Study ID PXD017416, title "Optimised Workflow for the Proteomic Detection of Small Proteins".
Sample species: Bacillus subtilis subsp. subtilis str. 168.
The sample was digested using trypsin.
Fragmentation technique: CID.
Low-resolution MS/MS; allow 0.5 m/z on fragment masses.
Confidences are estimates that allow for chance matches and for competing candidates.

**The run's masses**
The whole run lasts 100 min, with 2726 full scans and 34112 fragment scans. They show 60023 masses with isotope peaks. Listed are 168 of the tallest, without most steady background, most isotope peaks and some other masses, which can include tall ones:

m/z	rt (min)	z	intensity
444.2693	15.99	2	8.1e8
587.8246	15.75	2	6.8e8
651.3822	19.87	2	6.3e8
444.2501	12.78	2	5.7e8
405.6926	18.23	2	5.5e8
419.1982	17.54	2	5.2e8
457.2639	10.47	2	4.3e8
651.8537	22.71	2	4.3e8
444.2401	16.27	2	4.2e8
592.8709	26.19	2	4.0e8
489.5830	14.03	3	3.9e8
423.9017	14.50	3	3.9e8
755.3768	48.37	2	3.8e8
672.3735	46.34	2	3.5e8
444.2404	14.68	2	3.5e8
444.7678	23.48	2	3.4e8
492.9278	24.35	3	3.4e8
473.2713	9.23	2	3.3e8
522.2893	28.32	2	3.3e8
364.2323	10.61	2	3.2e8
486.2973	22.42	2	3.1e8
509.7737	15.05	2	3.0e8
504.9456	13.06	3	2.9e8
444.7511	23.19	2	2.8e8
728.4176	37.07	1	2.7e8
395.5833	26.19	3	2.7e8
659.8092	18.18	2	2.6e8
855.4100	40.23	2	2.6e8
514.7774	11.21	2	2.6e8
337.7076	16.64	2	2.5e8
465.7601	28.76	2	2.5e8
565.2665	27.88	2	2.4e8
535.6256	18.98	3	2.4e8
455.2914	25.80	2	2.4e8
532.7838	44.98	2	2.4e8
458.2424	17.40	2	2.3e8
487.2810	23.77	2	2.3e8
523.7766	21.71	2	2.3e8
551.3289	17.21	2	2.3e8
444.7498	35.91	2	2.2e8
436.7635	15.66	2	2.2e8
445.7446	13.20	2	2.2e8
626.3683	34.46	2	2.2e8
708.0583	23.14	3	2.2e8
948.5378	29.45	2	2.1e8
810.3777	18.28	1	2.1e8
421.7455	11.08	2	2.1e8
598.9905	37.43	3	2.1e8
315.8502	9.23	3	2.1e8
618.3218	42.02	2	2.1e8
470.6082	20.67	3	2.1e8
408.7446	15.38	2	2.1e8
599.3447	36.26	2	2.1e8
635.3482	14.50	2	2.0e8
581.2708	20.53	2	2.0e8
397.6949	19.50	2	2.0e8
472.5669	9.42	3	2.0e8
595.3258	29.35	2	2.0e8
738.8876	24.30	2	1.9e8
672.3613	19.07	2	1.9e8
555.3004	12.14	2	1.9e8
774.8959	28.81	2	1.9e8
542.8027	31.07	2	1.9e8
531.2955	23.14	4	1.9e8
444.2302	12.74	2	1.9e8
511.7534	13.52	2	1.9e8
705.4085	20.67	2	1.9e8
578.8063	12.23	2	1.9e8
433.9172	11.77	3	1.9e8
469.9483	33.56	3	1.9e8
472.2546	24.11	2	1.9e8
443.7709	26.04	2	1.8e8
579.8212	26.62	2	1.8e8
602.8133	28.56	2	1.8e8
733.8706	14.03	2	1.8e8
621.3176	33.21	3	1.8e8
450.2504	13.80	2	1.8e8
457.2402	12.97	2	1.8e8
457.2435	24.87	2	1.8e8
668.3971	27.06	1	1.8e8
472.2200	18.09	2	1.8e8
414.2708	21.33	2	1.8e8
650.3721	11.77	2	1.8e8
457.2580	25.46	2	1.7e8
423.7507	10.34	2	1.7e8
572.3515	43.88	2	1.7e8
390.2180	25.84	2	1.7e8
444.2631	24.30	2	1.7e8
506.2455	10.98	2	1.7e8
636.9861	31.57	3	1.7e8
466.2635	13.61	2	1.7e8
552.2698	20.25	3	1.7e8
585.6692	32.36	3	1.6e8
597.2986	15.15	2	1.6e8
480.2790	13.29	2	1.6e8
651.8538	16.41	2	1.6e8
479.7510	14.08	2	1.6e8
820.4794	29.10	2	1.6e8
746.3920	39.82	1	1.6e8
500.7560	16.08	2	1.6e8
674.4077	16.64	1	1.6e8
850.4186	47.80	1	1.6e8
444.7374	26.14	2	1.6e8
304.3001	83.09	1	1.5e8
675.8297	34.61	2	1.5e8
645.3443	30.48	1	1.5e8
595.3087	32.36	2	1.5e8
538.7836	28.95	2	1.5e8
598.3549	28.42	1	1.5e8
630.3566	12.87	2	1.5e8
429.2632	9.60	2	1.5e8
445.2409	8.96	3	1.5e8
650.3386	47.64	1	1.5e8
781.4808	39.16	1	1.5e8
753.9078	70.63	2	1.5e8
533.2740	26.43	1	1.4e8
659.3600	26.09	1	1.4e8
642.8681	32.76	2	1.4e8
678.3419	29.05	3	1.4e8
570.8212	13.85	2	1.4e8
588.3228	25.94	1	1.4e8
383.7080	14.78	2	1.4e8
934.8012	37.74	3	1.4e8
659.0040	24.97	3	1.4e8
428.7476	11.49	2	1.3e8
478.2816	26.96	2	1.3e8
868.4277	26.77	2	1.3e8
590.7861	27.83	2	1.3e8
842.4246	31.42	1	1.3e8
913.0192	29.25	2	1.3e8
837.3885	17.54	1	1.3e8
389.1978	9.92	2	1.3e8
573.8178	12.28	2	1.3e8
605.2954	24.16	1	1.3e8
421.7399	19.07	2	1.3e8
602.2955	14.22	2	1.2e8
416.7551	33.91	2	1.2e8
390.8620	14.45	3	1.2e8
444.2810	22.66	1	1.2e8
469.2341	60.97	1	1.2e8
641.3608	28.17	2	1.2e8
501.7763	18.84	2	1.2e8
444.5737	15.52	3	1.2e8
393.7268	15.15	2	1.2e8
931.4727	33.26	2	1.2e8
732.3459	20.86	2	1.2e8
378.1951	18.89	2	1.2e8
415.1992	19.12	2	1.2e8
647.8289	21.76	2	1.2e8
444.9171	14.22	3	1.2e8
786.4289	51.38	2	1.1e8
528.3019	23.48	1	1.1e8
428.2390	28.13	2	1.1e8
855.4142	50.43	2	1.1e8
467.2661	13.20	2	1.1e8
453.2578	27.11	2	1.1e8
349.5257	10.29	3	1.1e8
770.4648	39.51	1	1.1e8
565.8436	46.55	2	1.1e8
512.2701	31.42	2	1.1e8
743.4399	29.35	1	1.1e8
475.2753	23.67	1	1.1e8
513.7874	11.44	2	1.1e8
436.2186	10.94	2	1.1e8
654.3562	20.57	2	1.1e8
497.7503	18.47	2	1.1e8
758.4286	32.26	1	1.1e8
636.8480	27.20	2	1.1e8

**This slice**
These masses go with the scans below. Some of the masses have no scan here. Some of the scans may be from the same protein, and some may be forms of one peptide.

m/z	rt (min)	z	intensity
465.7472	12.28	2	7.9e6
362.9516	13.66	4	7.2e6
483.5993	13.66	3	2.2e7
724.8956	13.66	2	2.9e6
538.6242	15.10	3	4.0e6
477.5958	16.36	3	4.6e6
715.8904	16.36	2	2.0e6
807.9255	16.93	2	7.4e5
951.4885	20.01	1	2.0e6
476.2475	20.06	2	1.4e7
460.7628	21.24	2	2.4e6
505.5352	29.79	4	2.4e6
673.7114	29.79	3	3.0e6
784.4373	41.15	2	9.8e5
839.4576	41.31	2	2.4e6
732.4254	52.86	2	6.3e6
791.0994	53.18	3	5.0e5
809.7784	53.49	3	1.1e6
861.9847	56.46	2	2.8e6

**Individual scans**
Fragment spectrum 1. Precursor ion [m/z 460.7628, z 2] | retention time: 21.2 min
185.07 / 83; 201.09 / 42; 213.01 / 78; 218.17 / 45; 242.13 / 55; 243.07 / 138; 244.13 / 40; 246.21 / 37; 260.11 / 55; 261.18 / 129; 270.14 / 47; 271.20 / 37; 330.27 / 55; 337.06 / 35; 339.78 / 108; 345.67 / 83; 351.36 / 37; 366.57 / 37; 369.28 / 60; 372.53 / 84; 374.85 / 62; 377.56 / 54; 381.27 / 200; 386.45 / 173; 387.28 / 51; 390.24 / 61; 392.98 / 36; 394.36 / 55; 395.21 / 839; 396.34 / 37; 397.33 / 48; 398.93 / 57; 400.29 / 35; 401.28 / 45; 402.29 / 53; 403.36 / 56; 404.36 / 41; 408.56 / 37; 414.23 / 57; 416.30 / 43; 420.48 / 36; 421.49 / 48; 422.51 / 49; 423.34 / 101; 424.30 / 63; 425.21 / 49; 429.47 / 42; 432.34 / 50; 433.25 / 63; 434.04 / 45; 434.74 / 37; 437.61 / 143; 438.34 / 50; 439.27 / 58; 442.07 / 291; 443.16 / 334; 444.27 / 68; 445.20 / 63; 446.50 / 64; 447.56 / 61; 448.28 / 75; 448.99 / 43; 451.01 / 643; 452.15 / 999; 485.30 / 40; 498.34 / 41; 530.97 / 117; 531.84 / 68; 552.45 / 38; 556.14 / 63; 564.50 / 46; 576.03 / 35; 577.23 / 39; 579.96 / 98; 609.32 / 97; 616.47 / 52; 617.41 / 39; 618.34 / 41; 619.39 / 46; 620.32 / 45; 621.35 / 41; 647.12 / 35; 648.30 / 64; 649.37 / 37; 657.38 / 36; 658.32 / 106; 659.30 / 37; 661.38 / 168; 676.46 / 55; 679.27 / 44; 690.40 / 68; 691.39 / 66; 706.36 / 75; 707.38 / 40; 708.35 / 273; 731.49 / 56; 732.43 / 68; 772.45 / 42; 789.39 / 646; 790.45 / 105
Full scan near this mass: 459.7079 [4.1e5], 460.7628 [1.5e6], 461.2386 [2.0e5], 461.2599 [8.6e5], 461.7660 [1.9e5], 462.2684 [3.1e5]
Possible identities:
- VIREYQI (confidence 95%)
Protein: Repressor Rok (rok, O34857)
What each peak is:
m/z 185.07: a2
m/z 242.13: y2-H2O
m/z 243.07: y2-NH3
m/z 260.11: y2
m/z 345.67: y5-H2O++
m/z 369.28: b3
m/z 395.21: b6++
m/z 423.34: y3
m/z 452.15: precursor-H2O++
m/z 498.34: b4
m/z 661.38: b5
m/z 708.35: y5
m/z 789.39: b6
m/z 790.45: b6 isotope

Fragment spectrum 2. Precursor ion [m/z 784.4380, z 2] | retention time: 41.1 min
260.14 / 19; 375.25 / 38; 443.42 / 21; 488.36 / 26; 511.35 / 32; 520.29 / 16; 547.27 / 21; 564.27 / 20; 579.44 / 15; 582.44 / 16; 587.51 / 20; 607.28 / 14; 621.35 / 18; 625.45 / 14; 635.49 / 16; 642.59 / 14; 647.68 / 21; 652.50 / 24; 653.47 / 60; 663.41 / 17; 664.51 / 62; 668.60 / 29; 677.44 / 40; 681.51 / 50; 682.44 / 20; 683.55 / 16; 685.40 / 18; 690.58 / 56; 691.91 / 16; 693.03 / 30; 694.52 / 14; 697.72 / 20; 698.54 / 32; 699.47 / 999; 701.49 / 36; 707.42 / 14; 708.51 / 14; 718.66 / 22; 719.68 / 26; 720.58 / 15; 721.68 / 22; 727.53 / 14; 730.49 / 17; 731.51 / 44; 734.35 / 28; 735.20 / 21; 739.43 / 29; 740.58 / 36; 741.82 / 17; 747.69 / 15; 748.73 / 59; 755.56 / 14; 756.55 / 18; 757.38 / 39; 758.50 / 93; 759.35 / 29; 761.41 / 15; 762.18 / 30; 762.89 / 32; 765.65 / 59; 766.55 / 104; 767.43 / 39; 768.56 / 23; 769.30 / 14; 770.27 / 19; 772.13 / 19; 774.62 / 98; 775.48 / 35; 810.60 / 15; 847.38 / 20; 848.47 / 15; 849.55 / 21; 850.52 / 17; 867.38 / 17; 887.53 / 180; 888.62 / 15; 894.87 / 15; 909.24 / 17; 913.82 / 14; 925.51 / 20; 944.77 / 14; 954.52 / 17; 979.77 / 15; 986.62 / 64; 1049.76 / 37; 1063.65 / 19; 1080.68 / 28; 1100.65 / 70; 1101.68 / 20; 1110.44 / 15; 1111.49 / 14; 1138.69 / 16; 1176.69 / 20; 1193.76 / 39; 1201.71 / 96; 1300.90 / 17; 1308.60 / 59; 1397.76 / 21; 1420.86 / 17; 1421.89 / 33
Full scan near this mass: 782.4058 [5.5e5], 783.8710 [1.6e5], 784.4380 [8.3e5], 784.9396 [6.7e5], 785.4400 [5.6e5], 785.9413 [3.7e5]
Possible identities:
- GLPVTNVEGNVIDLK (confidence 99%)
Protein: NADH dehydrogenase-like protein YjlD (yjlD, P80861)
What each peak is:
m/z 375.25: y3
m/z 488.36: y4
m/z 653.47: a7
m/z 664.51: b7-NH3
m/z 681.51: b7
m/z 682.44: b7 isotope
m/z 699.47: y13++
m/z 701.49: y6
m/z 740.58: y7-H2O
m/z 758.50: y7
m/z 759.35: y7 isotope
m/z 849.55: b9-H2O
m/z 887.53: y8
m/z 888.62: y8 isotope
m/z 986.62: y9
m/z 1080.68: b11
m/z 1100.65: y10
m/z 1101.68: y10 isotope
m/z 1193.76: b12
m/z 1201.71: y11
m/z 1308.60: b13
m/z 1397.76: y13
m/z 1421.89: b14

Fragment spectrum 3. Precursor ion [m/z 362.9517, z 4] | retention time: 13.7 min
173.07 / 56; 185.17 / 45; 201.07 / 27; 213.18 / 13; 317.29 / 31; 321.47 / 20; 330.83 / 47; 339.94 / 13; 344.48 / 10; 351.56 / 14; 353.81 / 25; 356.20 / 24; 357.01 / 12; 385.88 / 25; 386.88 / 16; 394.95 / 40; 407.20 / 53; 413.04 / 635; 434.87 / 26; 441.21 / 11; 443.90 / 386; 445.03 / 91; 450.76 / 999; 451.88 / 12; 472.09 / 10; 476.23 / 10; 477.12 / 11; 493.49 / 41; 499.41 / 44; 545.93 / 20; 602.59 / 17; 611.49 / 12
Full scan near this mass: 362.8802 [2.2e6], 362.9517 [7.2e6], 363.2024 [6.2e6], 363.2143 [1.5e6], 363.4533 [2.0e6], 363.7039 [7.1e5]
Possible identities:
- VIREYQIERDK (confidence 99%)
Protein: Repressor Rok (rok, O34857)
What each peak is:
m/z 330.83: y5++
m/z 394.95: y6++
m/z 413.04: y9+++
m/z 450.76: y10+++

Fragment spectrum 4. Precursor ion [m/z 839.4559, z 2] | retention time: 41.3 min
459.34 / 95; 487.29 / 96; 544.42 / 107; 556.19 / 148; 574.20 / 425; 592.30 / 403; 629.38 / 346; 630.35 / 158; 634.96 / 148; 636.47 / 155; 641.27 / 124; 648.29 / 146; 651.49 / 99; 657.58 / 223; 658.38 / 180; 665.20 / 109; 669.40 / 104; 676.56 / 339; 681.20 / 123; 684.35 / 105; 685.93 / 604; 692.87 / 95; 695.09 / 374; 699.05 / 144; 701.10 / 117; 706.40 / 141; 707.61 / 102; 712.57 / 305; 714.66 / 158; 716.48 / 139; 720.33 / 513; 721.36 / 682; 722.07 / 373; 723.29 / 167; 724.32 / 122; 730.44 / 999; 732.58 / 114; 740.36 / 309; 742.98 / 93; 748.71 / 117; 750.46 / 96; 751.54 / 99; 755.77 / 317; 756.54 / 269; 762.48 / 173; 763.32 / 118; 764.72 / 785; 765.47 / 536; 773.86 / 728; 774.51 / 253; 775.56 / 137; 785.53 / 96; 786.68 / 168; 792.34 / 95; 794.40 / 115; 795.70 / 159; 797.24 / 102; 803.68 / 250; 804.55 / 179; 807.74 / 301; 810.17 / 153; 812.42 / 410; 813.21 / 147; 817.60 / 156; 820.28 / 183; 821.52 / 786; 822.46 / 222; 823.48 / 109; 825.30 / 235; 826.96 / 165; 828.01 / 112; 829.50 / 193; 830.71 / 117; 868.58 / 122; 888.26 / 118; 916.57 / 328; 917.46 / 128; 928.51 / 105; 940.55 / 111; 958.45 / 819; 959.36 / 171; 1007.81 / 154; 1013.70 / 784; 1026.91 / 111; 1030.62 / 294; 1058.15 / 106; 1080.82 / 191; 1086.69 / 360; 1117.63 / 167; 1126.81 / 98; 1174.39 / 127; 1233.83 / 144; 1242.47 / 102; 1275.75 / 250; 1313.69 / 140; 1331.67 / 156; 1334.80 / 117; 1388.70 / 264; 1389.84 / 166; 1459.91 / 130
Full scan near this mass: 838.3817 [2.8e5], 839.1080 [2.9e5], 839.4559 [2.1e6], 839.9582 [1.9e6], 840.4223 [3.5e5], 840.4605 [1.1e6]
Possible identities:
- TLETFKPVNSGTLASL (confidence 99%)
Protein: NADH dehydrogenase-like protein YjlD (yjlD, P80861)
What each peak is:
m/z 592.30: b5
m/z 648.29: y7
m/z 695.09: b13++
m/z 720.33: b6
m/z 730.44: b14++
m/z 732.58: y14++
m/z 762.48: y8
m/z 817.60: b7
m/z 916.57: b8
m/z 917.46: b8 isotope
m/z 940.55: y10-H2O
m/z 958.45: y10
m/z 959.36: y10 isotope
m/z 1030.62: b9
m/z 1086.69: y11
m/z 1117.63: b10
m/z 1233.83: y12
m/z 1275.75: b12
m/z 1334.80: y13
m/z 1388.70: b13
m/z 1389.84: b13 isotope

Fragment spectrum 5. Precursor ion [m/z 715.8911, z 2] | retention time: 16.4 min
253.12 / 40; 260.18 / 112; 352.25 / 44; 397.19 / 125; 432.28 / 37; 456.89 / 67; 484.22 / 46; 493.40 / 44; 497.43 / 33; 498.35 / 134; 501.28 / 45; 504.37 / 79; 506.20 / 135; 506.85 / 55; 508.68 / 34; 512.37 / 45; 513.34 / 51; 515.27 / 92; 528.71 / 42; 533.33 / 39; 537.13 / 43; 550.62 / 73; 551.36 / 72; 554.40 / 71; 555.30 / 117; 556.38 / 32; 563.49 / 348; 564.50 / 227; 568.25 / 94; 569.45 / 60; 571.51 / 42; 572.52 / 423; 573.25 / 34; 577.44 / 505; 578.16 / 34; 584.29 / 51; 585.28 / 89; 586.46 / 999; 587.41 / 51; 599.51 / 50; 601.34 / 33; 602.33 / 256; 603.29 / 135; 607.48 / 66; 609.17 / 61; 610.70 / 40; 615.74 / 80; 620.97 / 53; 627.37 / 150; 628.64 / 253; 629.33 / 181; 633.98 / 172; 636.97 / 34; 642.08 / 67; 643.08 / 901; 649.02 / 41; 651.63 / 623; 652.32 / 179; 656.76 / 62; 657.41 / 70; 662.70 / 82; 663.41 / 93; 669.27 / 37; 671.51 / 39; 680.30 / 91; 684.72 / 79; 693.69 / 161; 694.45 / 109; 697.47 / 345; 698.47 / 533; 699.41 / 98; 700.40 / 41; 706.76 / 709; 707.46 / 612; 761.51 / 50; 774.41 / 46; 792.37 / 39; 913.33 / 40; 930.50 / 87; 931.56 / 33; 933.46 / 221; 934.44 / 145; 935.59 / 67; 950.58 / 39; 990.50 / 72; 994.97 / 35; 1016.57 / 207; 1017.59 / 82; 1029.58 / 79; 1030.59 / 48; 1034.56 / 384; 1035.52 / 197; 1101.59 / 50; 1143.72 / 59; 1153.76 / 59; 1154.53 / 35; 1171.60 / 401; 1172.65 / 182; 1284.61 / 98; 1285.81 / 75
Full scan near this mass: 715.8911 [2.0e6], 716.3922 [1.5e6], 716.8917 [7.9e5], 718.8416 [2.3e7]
Possible identities:
- EASNVRYLTHIK (confidence 99%)
Protein: NADH dehydrogenase-like protein YjlD (yjlD, P80861)
What each peak is:
m/z 260.18: y2 or a3
m/z 397.19: y3
m/z 484.22: b5-NH3
m/z 498.35: y4
m/z 501.28: b5
m/z 515.27: y8++
m/z 572.52: y9++
m/z 586.46: b10++
m/z 615.74: y10++
m/z 629.33: a6
m/z 643.08: b11++
m/z 651.63: y11++
m/z 657.41: b6
m/z 706.76: precursor-H2O++
m/z 774.41: y6
m/z 930.50: y7
m/z 931.56: y7 isotope
m/z 933.46: b8
m/z 934.44: b8 isotope
m/z 1016.57: b9-H2O
m/z 1029.58: y8
m/z 1030.59: y8 isotope
m/z 1034.56: b9
m/z 1035.52: b9 isotope
m/z 1143.72: y9
m/z 1171.60: b10
m/z 1172.65: b10 isotope
m/z 1284.61: b11
m/z 1285.81: b11 isotope

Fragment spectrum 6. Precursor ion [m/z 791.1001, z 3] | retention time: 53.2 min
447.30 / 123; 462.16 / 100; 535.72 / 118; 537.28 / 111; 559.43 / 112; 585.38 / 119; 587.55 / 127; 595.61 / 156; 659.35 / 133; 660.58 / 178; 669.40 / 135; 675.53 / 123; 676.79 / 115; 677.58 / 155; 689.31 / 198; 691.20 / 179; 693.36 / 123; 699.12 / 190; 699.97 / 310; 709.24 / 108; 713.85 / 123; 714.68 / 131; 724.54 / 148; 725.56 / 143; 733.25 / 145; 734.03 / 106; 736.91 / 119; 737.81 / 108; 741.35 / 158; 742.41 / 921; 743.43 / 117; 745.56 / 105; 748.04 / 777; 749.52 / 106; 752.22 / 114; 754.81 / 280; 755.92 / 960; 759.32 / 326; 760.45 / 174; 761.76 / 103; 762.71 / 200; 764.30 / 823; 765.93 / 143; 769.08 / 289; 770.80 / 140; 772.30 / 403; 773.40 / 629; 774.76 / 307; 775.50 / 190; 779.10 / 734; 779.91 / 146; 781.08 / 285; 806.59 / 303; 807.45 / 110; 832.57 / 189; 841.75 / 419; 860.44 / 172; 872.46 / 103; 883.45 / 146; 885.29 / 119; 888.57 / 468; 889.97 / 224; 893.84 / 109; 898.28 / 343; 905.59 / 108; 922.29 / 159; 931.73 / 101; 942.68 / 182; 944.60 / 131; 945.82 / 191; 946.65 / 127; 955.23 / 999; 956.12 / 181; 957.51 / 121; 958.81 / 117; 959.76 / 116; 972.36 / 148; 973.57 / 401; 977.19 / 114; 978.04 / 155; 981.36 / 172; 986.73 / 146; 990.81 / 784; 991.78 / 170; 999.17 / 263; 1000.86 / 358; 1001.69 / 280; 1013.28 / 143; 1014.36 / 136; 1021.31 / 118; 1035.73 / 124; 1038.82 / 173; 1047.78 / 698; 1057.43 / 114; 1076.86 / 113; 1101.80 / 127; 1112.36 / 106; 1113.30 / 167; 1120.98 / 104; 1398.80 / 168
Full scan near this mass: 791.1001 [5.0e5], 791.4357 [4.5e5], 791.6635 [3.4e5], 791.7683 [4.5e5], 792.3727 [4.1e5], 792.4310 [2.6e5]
Possible identities:
- RGVEFLTGLPVTNVEGN(+0.98)VIDLK (confidence 90%)
Protein: NADH dehydrogenase-like protein YjlD (yjlD, P80861)
What each peak is:
m/z 585.38: b11++
m/z 587.55: y5
m/z 699.97: y13++
m/z 742.41: b14++
m/z 759.32: y7
m/z 760.45: y7 isotope
m/z 860.44: b8
m/z 888.57: y8
m/z 942.68: b18++
m/z 973.57: b9
m/z 999.17: b19++
m/z 1047.78: b20-H2O++
m/z 1113.30: b21++
m/z 1398.80: y13

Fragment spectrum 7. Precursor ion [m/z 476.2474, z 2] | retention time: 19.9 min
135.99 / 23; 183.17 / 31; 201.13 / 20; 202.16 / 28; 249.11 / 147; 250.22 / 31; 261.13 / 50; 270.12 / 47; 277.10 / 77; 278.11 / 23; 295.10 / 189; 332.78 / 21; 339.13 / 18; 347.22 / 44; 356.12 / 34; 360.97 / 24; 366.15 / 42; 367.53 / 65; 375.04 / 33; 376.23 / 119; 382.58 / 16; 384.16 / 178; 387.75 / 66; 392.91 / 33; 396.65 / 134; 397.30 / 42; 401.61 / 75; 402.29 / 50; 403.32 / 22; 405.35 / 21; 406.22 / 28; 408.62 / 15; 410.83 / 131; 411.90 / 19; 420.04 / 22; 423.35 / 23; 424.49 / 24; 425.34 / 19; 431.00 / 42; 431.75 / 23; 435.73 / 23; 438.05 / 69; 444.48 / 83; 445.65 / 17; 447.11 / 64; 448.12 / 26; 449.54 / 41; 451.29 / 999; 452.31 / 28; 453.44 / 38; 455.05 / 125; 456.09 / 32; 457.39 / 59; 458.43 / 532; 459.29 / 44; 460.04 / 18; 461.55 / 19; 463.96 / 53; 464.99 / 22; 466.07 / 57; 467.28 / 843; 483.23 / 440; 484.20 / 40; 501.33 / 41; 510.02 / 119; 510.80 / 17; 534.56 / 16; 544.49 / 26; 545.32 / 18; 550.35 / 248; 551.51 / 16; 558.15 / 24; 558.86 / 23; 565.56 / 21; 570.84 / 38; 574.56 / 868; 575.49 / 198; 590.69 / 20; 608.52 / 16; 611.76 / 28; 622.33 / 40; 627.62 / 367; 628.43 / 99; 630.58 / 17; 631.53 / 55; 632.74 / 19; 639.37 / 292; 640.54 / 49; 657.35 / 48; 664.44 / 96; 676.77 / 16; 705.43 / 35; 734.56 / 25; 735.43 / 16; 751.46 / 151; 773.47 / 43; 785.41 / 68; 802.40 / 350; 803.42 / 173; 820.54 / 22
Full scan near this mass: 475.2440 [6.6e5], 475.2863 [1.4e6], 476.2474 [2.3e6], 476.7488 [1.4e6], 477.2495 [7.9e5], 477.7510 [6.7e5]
Compared with scan 5, the neutral mass is about 479.29 Da lighter. Shared peaks include that scan's b5 and b6. Moved by the same mass, divided by the ion's charge: scan 5's y6 to 295.10 (y2 here), y7 to 451.29 (y3 here), y8 to 550.35 (y4 here), y9 to 664.44 (y5 here), y10++ to 376.23 (y6++ here).
Possible identities:
- EASNVRYL (confidence 99%)
Protein: NADH dehydrogenase-like protein YjlD (yjlD, P80861)
What each peak is:
m/z 183.17: b2-H2O
m/z 201.13: b2
m/z 270.12: b3-H2O
m/z 295.10: y2
m/z 376.23: y6++
m/z 384.16: b4-H2O
m/z 410.83: b7++
m/z 451.29: y3
m/z 452.31: y3 isotope
m/z 467.28: precursor-H2O++
m/z 483.23: b5-H2O
m/z 501.33: b5
m/z 550.35: y4
m/z 551.51: y4 isotope
m/z 639.37: b6-H2O
m/z 640.54: b6-H2O isotope
m/z 657.35: b6
m/z 664.44: y5
m/z 751.46: y6
m/z 802.40: b7-H2O

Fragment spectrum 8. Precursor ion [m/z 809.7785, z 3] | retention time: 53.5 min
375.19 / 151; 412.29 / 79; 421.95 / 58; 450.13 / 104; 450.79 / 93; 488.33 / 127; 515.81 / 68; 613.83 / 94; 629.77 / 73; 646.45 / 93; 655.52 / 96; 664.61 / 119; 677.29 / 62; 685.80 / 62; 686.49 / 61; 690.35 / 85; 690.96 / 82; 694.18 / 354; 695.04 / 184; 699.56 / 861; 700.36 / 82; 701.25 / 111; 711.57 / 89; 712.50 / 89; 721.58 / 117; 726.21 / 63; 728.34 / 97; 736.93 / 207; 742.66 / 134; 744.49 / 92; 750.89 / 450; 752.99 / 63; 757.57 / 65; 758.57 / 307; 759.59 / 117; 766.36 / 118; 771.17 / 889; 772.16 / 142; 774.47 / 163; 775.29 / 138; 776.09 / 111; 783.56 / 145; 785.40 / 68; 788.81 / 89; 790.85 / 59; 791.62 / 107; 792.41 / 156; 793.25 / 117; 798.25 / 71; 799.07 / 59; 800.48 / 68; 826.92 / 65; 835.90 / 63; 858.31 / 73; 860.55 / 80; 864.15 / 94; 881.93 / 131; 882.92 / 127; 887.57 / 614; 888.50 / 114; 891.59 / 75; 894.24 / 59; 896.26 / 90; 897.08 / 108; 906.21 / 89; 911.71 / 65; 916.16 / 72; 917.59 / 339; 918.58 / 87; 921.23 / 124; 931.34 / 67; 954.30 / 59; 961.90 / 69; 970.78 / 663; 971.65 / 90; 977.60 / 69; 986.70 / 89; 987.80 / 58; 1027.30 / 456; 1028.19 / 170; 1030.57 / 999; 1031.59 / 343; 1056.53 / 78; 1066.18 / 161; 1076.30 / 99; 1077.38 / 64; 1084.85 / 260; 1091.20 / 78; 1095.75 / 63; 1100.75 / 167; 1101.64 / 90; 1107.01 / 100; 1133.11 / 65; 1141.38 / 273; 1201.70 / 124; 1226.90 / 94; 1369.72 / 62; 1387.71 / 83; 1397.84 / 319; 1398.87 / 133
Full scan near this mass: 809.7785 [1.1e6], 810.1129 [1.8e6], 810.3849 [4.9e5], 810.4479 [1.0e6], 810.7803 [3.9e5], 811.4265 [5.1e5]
Compared with scan 6, the neutral mass is about 56.04 Da heavier. The peaks in common include scan 6's y13++. Moved by the same mass, divided by the ion's charge: that scan's b11++ to 613.83, b18++ to 970.78, b19++ to 1027.30, b21++ to 1141.38.
Possible identities:
- RGVE(+57.02)FLTGLPVTNVEGNVIDLK (confidence 70%)
Protein: NADH dehydrogenase-like protein YjlD (yjlD, P80861), if the peptide is right
What each peak is:
m/z 375.19: y3
m/z 488.33: y4
m/z 613.83: b11++
m/z 646.45: b5
m/z 655.52: b12-H2O++
m/z 664.61: b12++
m/z 699.56: y13++
m/z 721.58: b13++
m/z 758.57: y7
m/z 771.17: b14++
m/z 860.55: b7
m/z 864.15: b16++
m/z 887.57: y8
m/z 888.50: y8 isotope
m/z 891.59: y17++
m/z 917.59: b8
m/z 918.58: b8 isotope
m/z 921.23: b17++
m/z 970.78: b18++
m/z 986.70: y9
m/z 987.80: y9 isotope
m/z 1027.30: b19++
m/z 1030.57: b9
m/z 1031.59: b9 isotope
m/z 1084.85: b20++
m/z 1100.75: y10
m/z 1101.64: y10 isotope
m/z 1141.38: b21++
m/z 1201.70: y11
m/z 1226.90: b11
m/z 1397.84: y13
m/z 1398.87: y13 isotope

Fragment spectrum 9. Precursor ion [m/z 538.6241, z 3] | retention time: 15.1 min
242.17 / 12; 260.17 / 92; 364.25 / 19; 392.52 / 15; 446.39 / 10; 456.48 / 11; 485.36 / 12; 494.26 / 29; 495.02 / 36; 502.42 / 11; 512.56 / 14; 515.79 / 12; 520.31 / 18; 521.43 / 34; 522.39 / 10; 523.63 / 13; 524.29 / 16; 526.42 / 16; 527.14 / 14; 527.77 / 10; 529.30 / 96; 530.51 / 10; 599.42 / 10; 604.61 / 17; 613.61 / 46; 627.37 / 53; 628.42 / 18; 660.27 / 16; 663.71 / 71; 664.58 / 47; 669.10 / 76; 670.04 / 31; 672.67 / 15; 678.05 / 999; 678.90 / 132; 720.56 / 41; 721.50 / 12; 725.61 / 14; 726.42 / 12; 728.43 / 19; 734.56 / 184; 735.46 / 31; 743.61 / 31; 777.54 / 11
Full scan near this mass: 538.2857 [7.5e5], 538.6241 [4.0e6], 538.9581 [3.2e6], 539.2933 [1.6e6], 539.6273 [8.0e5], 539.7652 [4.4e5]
Possible identities:
- LRELDRNGSPSEIK (confidence 99%)
Protein: Repressor Rok (rok, O34857)
What each peak is:
m/z 260.17: y2
m/z 521.43: b9++
m/z 613.61: b11++
m/z 627.37: b5
m/z 628.42: b5 isotope
m/z 678.05: b12++
m/z 734.56: b13++

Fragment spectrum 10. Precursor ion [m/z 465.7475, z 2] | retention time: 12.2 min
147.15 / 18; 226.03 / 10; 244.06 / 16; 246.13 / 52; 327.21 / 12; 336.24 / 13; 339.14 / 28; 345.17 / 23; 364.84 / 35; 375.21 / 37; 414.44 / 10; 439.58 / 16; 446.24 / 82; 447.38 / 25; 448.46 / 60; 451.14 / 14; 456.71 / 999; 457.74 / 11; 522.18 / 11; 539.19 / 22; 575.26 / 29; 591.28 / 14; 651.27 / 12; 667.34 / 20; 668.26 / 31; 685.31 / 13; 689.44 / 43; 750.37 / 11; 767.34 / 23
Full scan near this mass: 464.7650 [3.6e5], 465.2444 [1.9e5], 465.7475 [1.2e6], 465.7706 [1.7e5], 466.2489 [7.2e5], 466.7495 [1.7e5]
Possible identities:
- QLNEAEVK (confidence 99%)
Protein: Repressor Rok (rok, O34857)
What each peak is:
m/z 246.13: y2
m/z 339.14: b3-NH3
m/z 345.17: y6++
m/z 375.21: y3
m/z 446.24: y4
m/z 447.38: y4 isotope
m/z 456.71: precursor-H2O++
m/z 539.19: b5-NH3
m/z 575.26: y5
m/z 667.34: b6-H2O
m/z 668.26: b6-NH3
m/z 685.31: b6
m/z 689.44: y6
m/z 767.34: b7-NH3

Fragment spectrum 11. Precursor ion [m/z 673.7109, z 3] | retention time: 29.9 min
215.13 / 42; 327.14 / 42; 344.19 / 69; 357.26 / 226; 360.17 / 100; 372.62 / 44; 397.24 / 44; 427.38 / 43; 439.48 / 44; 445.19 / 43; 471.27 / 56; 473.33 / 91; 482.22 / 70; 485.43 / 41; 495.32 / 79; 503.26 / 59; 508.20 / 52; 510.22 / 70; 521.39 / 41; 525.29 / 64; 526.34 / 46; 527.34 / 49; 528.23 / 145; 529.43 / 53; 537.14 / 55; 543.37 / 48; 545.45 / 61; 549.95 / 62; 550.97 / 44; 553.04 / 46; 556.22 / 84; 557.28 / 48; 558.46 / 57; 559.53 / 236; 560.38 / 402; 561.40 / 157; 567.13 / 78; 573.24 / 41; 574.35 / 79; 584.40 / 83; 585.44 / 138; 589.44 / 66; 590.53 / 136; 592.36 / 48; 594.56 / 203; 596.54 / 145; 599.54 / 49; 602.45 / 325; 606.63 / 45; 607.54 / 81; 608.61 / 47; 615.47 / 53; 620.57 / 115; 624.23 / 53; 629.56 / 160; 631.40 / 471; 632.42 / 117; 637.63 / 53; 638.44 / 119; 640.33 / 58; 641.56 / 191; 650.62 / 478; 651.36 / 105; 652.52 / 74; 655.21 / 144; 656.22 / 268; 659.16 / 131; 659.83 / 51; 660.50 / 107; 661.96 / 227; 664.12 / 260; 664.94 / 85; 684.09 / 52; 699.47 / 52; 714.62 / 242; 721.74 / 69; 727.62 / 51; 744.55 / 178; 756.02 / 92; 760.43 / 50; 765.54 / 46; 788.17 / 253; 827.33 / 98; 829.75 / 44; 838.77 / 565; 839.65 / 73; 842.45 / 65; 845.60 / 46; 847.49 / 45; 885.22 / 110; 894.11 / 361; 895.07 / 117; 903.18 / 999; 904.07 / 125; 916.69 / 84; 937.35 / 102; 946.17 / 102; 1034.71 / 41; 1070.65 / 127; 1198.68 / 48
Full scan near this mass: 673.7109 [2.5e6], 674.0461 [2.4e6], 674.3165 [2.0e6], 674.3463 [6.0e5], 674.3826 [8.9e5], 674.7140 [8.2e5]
Relative to scan 4, the neutral mass is about 341.21 Da heavier. The peaks in common include scan 4's b5 and b8. Moved by the same mass, divided by the ion's charge: that scan's y14++ to 903.18 (y17++ here).
Possible identities:
- TLETFKPVNSGTLASLGRK (confidence 99%)
Protein: NADH dehydrogenase-like protein YjlD (yjlD, P80861)
What each peak is:
m/z 215.13: b2
m/z 344.19: b3
m/z 360.17: y3
m/z 445.19: b4
m/z 473.33: y4
m/z 495.32: y10++
m/z 559.53: b10++ or y16+++
m/z 560.38: y5
m/z 561.40: y5 isotope
m/z 574.35: b5-H2O
m/z 592.36: b5
m/z 629.56: b12-H2O++
m/z 631.40: y6
m/z 632.42: y6 isotope
m/z 638.44: b12++
m/z 641.56: y13-H2O++
m/z 650.62: y13++
m/z 714.62: y14++
m/z 744.55: y7
m/z 788.17: y15++
m/z 838.77: y16++
m/z 845.60: y8
m/z 894.11: y17-H2O++
m/z 903.18: y17++
m/z 916.69: b8
m/z 937.35: b18++

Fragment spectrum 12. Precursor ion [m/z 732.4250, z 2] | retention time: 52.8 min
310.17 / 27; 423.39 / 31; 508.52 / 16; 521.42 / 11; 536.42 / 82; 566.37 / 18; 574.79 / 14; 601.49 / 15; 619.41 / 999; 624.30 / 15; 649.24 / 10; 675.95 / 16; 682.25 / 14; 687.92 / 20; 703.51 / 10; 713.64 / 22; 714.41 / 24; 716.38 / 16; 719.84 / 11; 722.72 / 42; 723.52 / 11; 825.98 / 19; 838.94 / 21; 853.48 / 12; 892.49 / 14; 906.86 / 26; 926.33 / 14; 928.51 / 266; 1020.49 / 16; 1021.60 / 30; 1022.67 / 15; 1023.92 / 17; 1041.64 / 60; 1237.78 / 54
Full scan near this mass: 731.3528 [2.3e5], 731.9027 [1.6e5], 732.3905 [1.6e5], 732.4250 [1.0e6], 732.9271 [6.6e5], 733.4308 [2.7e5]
Possible identities:
- ILPVLPDDLIERA (confidence 99%)
Protein: NADH dehydrogenase-like protein YjlD (yjlD, P80861)
What each peak is:
m/z 423.39: b4
m/z 536.42: b5
m/z 619.41: y11++
m/z 928.51: y8
m/z 1041.64: y9
m/z 1237.78: y11

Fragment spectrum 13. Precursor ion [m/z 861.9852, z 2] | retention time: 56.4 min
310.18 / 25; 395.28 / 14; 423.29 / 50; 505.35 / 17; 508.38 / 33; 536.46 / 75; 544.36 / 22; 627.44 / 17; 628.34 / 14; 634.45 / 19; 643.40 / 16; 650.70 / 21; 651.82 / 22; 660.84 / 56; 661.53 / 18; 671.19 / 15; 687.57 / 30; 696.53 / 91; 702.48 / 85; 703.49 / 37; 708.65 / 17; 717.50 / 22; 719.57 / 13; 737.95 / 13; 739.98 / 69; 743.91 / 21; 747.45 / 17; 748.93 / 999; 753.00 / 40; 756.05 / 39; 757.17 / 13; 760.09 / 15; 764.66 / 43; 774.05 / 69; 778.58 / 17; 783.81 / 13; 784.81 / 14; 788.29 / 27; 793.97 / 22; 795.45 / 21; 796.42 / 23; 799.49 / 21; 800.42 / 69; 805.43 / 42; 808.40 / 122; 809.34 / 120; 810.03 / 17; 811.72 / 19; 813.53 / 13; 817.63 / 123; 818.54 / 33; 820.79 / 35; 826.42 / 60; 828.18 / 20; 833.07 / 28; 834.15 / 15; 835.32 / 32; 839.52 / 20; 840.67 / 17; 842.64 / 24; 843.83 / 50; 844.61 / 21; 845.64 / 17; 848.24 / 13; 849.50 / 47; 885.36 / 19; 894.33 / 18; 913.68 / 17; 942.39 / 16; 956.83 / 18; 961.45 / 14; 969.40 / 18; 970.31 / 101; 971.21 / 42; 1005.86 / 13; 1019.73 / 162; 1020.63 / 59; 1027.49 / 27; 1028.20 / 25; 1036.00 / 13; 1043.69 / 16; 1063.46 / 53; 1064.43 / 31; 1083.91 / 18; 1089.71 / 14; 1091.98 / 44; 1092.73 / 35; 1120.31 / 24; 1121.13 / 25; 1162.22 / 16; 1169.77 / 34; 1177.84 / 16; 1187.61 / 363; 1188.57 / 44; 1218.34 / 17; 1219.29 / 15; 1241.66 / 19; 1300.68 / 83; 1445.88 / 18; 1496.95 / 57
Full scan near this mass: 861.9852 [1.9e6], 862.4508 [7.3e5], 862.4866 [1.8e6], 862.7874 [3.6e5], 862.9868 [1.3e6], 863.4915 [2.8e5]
Relative to scan 12, this peptide measures about 259.12 Da heavier. The peaks in common include scan 12's b4 and b5. Shifted by that mass, divided by the ion's charge: that scan's y8 to 1187.61 (y11 here), y9 to 1300.68 (y12 here), y11 to 1496.95 (y14 here), y11++ to 748.93 (y14++ here).
Possible identities:
- ILPVLPDDLIERATAS (confidence 99%)
Protein: NADH dehydrogenase-like protein YjlD (yjlD, P80861)
What each peak is:
m/z 423.29: b4
m/z 508.38: a5
m/z 536.46: b5
m/z 748.93: y14++
m/z 1187.61: y11
m/z 1188.57: y11 isotope
m/z 1300.68: y12
m/z 1496.95: y14

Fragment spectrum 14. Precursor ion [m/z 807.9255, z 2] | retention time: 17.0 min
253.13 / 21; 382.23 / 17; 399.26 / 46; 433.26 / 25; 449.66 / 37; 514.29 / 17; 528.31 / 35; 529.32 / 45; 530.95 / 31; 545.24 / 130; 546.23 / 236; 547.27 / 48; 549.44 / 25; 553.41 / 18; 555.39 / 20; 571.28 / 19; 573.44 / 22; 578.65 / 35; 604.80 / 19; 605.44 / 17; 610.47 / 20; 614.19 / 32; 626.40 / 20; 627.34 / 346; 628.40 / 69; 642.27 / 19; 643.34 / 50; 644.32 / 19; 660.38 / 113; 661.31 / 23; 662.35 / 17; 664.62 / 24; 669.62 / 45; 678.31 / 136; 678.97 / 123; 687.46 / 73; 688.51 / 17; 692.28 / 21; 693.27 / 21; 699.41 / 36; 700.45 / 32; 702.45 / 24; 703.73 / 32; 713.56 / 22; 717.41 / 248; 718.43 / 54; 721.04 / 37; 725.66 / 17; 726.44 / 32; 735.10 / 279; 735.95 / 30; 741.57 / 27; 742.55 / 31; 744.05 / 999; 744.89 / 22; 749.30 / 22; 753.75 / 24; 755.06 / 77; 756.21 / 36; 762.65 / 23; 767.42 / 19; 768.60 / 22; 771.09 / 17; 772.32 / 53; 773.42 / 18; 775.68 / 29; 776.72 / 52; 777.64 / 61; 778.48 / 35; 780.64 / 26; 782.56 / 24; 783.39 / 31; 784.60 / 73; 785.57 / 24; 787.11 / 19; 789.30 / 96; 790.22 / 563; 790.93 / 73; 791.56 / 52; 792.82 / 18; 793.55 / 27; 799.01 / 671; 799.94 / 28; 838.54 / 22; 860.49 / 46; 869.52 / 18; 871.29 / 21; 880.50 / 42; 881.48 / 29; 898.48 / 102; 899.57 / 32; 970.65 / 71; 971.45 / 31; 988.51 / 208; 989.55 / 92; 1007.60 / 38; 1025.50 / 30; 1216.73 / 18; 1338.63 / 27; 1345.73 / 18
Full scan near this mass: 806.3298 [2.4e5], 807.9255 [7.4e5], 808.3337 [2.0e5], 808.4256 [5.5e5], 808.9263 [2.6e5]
Possible identities:
- LRELDRN(+0.98)GSPSEIK (confidence 90%)
Protein: Repressor Rok (rok, O34857)
What each peak is:
m/z 253.13: b2-NH3
m/z 382.23: b3-NH3
m/z 399.26: b3
m/z 555.39: y5-H2O
m/z 573.44: y5
m/z 627.34: b5
m/z 628.40: b5 isotope
m/z 643.34: y6-NH3
m/z 644.32: y6-NH3 isotope
m/z 660.38: y6
m/z 661.31: y6 isotope
m/z 678.31: b12++
m/z 699.41: y7-H2O
m/z 717.41: y7
m/z 718.43: y7 isotope
m/z 735.10: b13++
m/z 783.39: b6
m/z 799.01: precursor-H2O++
m/z 880.50: b7-H2O
m/z 898.48: b7
m/z 899.57: b7 isotope
m/z 988.51: y9
m/z 989.55: y9 isotope
m/z 1025.50: b9-NH3
m/z 1338.63: b12-NH3

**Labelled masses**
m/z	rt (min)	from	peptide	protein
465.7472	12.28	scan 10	QLNEAEVK	rok
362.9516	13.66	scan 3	VIREYQIERDK	rok
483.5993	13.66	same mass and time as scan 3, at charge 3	VIREYQIERDK	rok
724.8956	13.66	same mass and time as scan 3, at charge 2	VIREYQIERDK	rok
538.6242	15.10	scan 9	LRELDRNGSPSEIK	rok
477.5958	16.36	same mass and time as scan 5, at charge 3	EASNVRYLTHIK	yjlD
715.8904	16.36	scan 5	EASNVRYLTHIK	yjlD
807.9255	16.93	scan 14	LRELDRN(+0.98)GSPSEIK	rok
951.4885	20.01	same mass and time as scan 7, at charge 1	EASNVRYL	yjlD
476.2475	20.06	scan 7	EASNVRYL	yjlD
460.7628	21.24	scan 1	VIREYQI	rok
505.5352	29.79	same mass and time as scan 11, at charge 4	TLETFKPVNSGTLASLGRK	yjlD
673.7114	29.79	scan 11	TLETFKPVNSGTLASLGRK	yjlD
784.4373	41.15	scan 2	GLPVTNVEGNVIDLK	yjlD
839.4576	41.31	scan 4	TLETFKPVNSGTLASL	yjlD
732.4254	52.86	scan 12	ILPVLPDDLIERA	yjlD
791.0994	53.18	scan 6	RGVEFLTGLPVTNVEGN(+0.98)VIDLK	yjlD
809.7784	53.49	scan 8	RGVE(+57.02)FLTGLPVTNVEGNVIDLK (uncertain)	yjlD, if the peptide is right
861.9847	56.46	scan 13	ILPVLPDDLIERATAS	yjlD

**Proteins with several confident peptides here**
- Scans 1, 3, 9, 10 and 14: 4 peptides of Repressor Rok (rok, O34857). These scans cover residues 14-32 and 37-50 of its 191 residues.
- Scans 2, 4, 5, 6, 7, 11, 12 and 13: 8 peptides of NADH dehydrogenase-like protein YjlD (yjlD, P80861). These scans cover residues 202-217, 221-242, 333-351 and 374-385 of its 392 residues. Scan 8 may belong here too.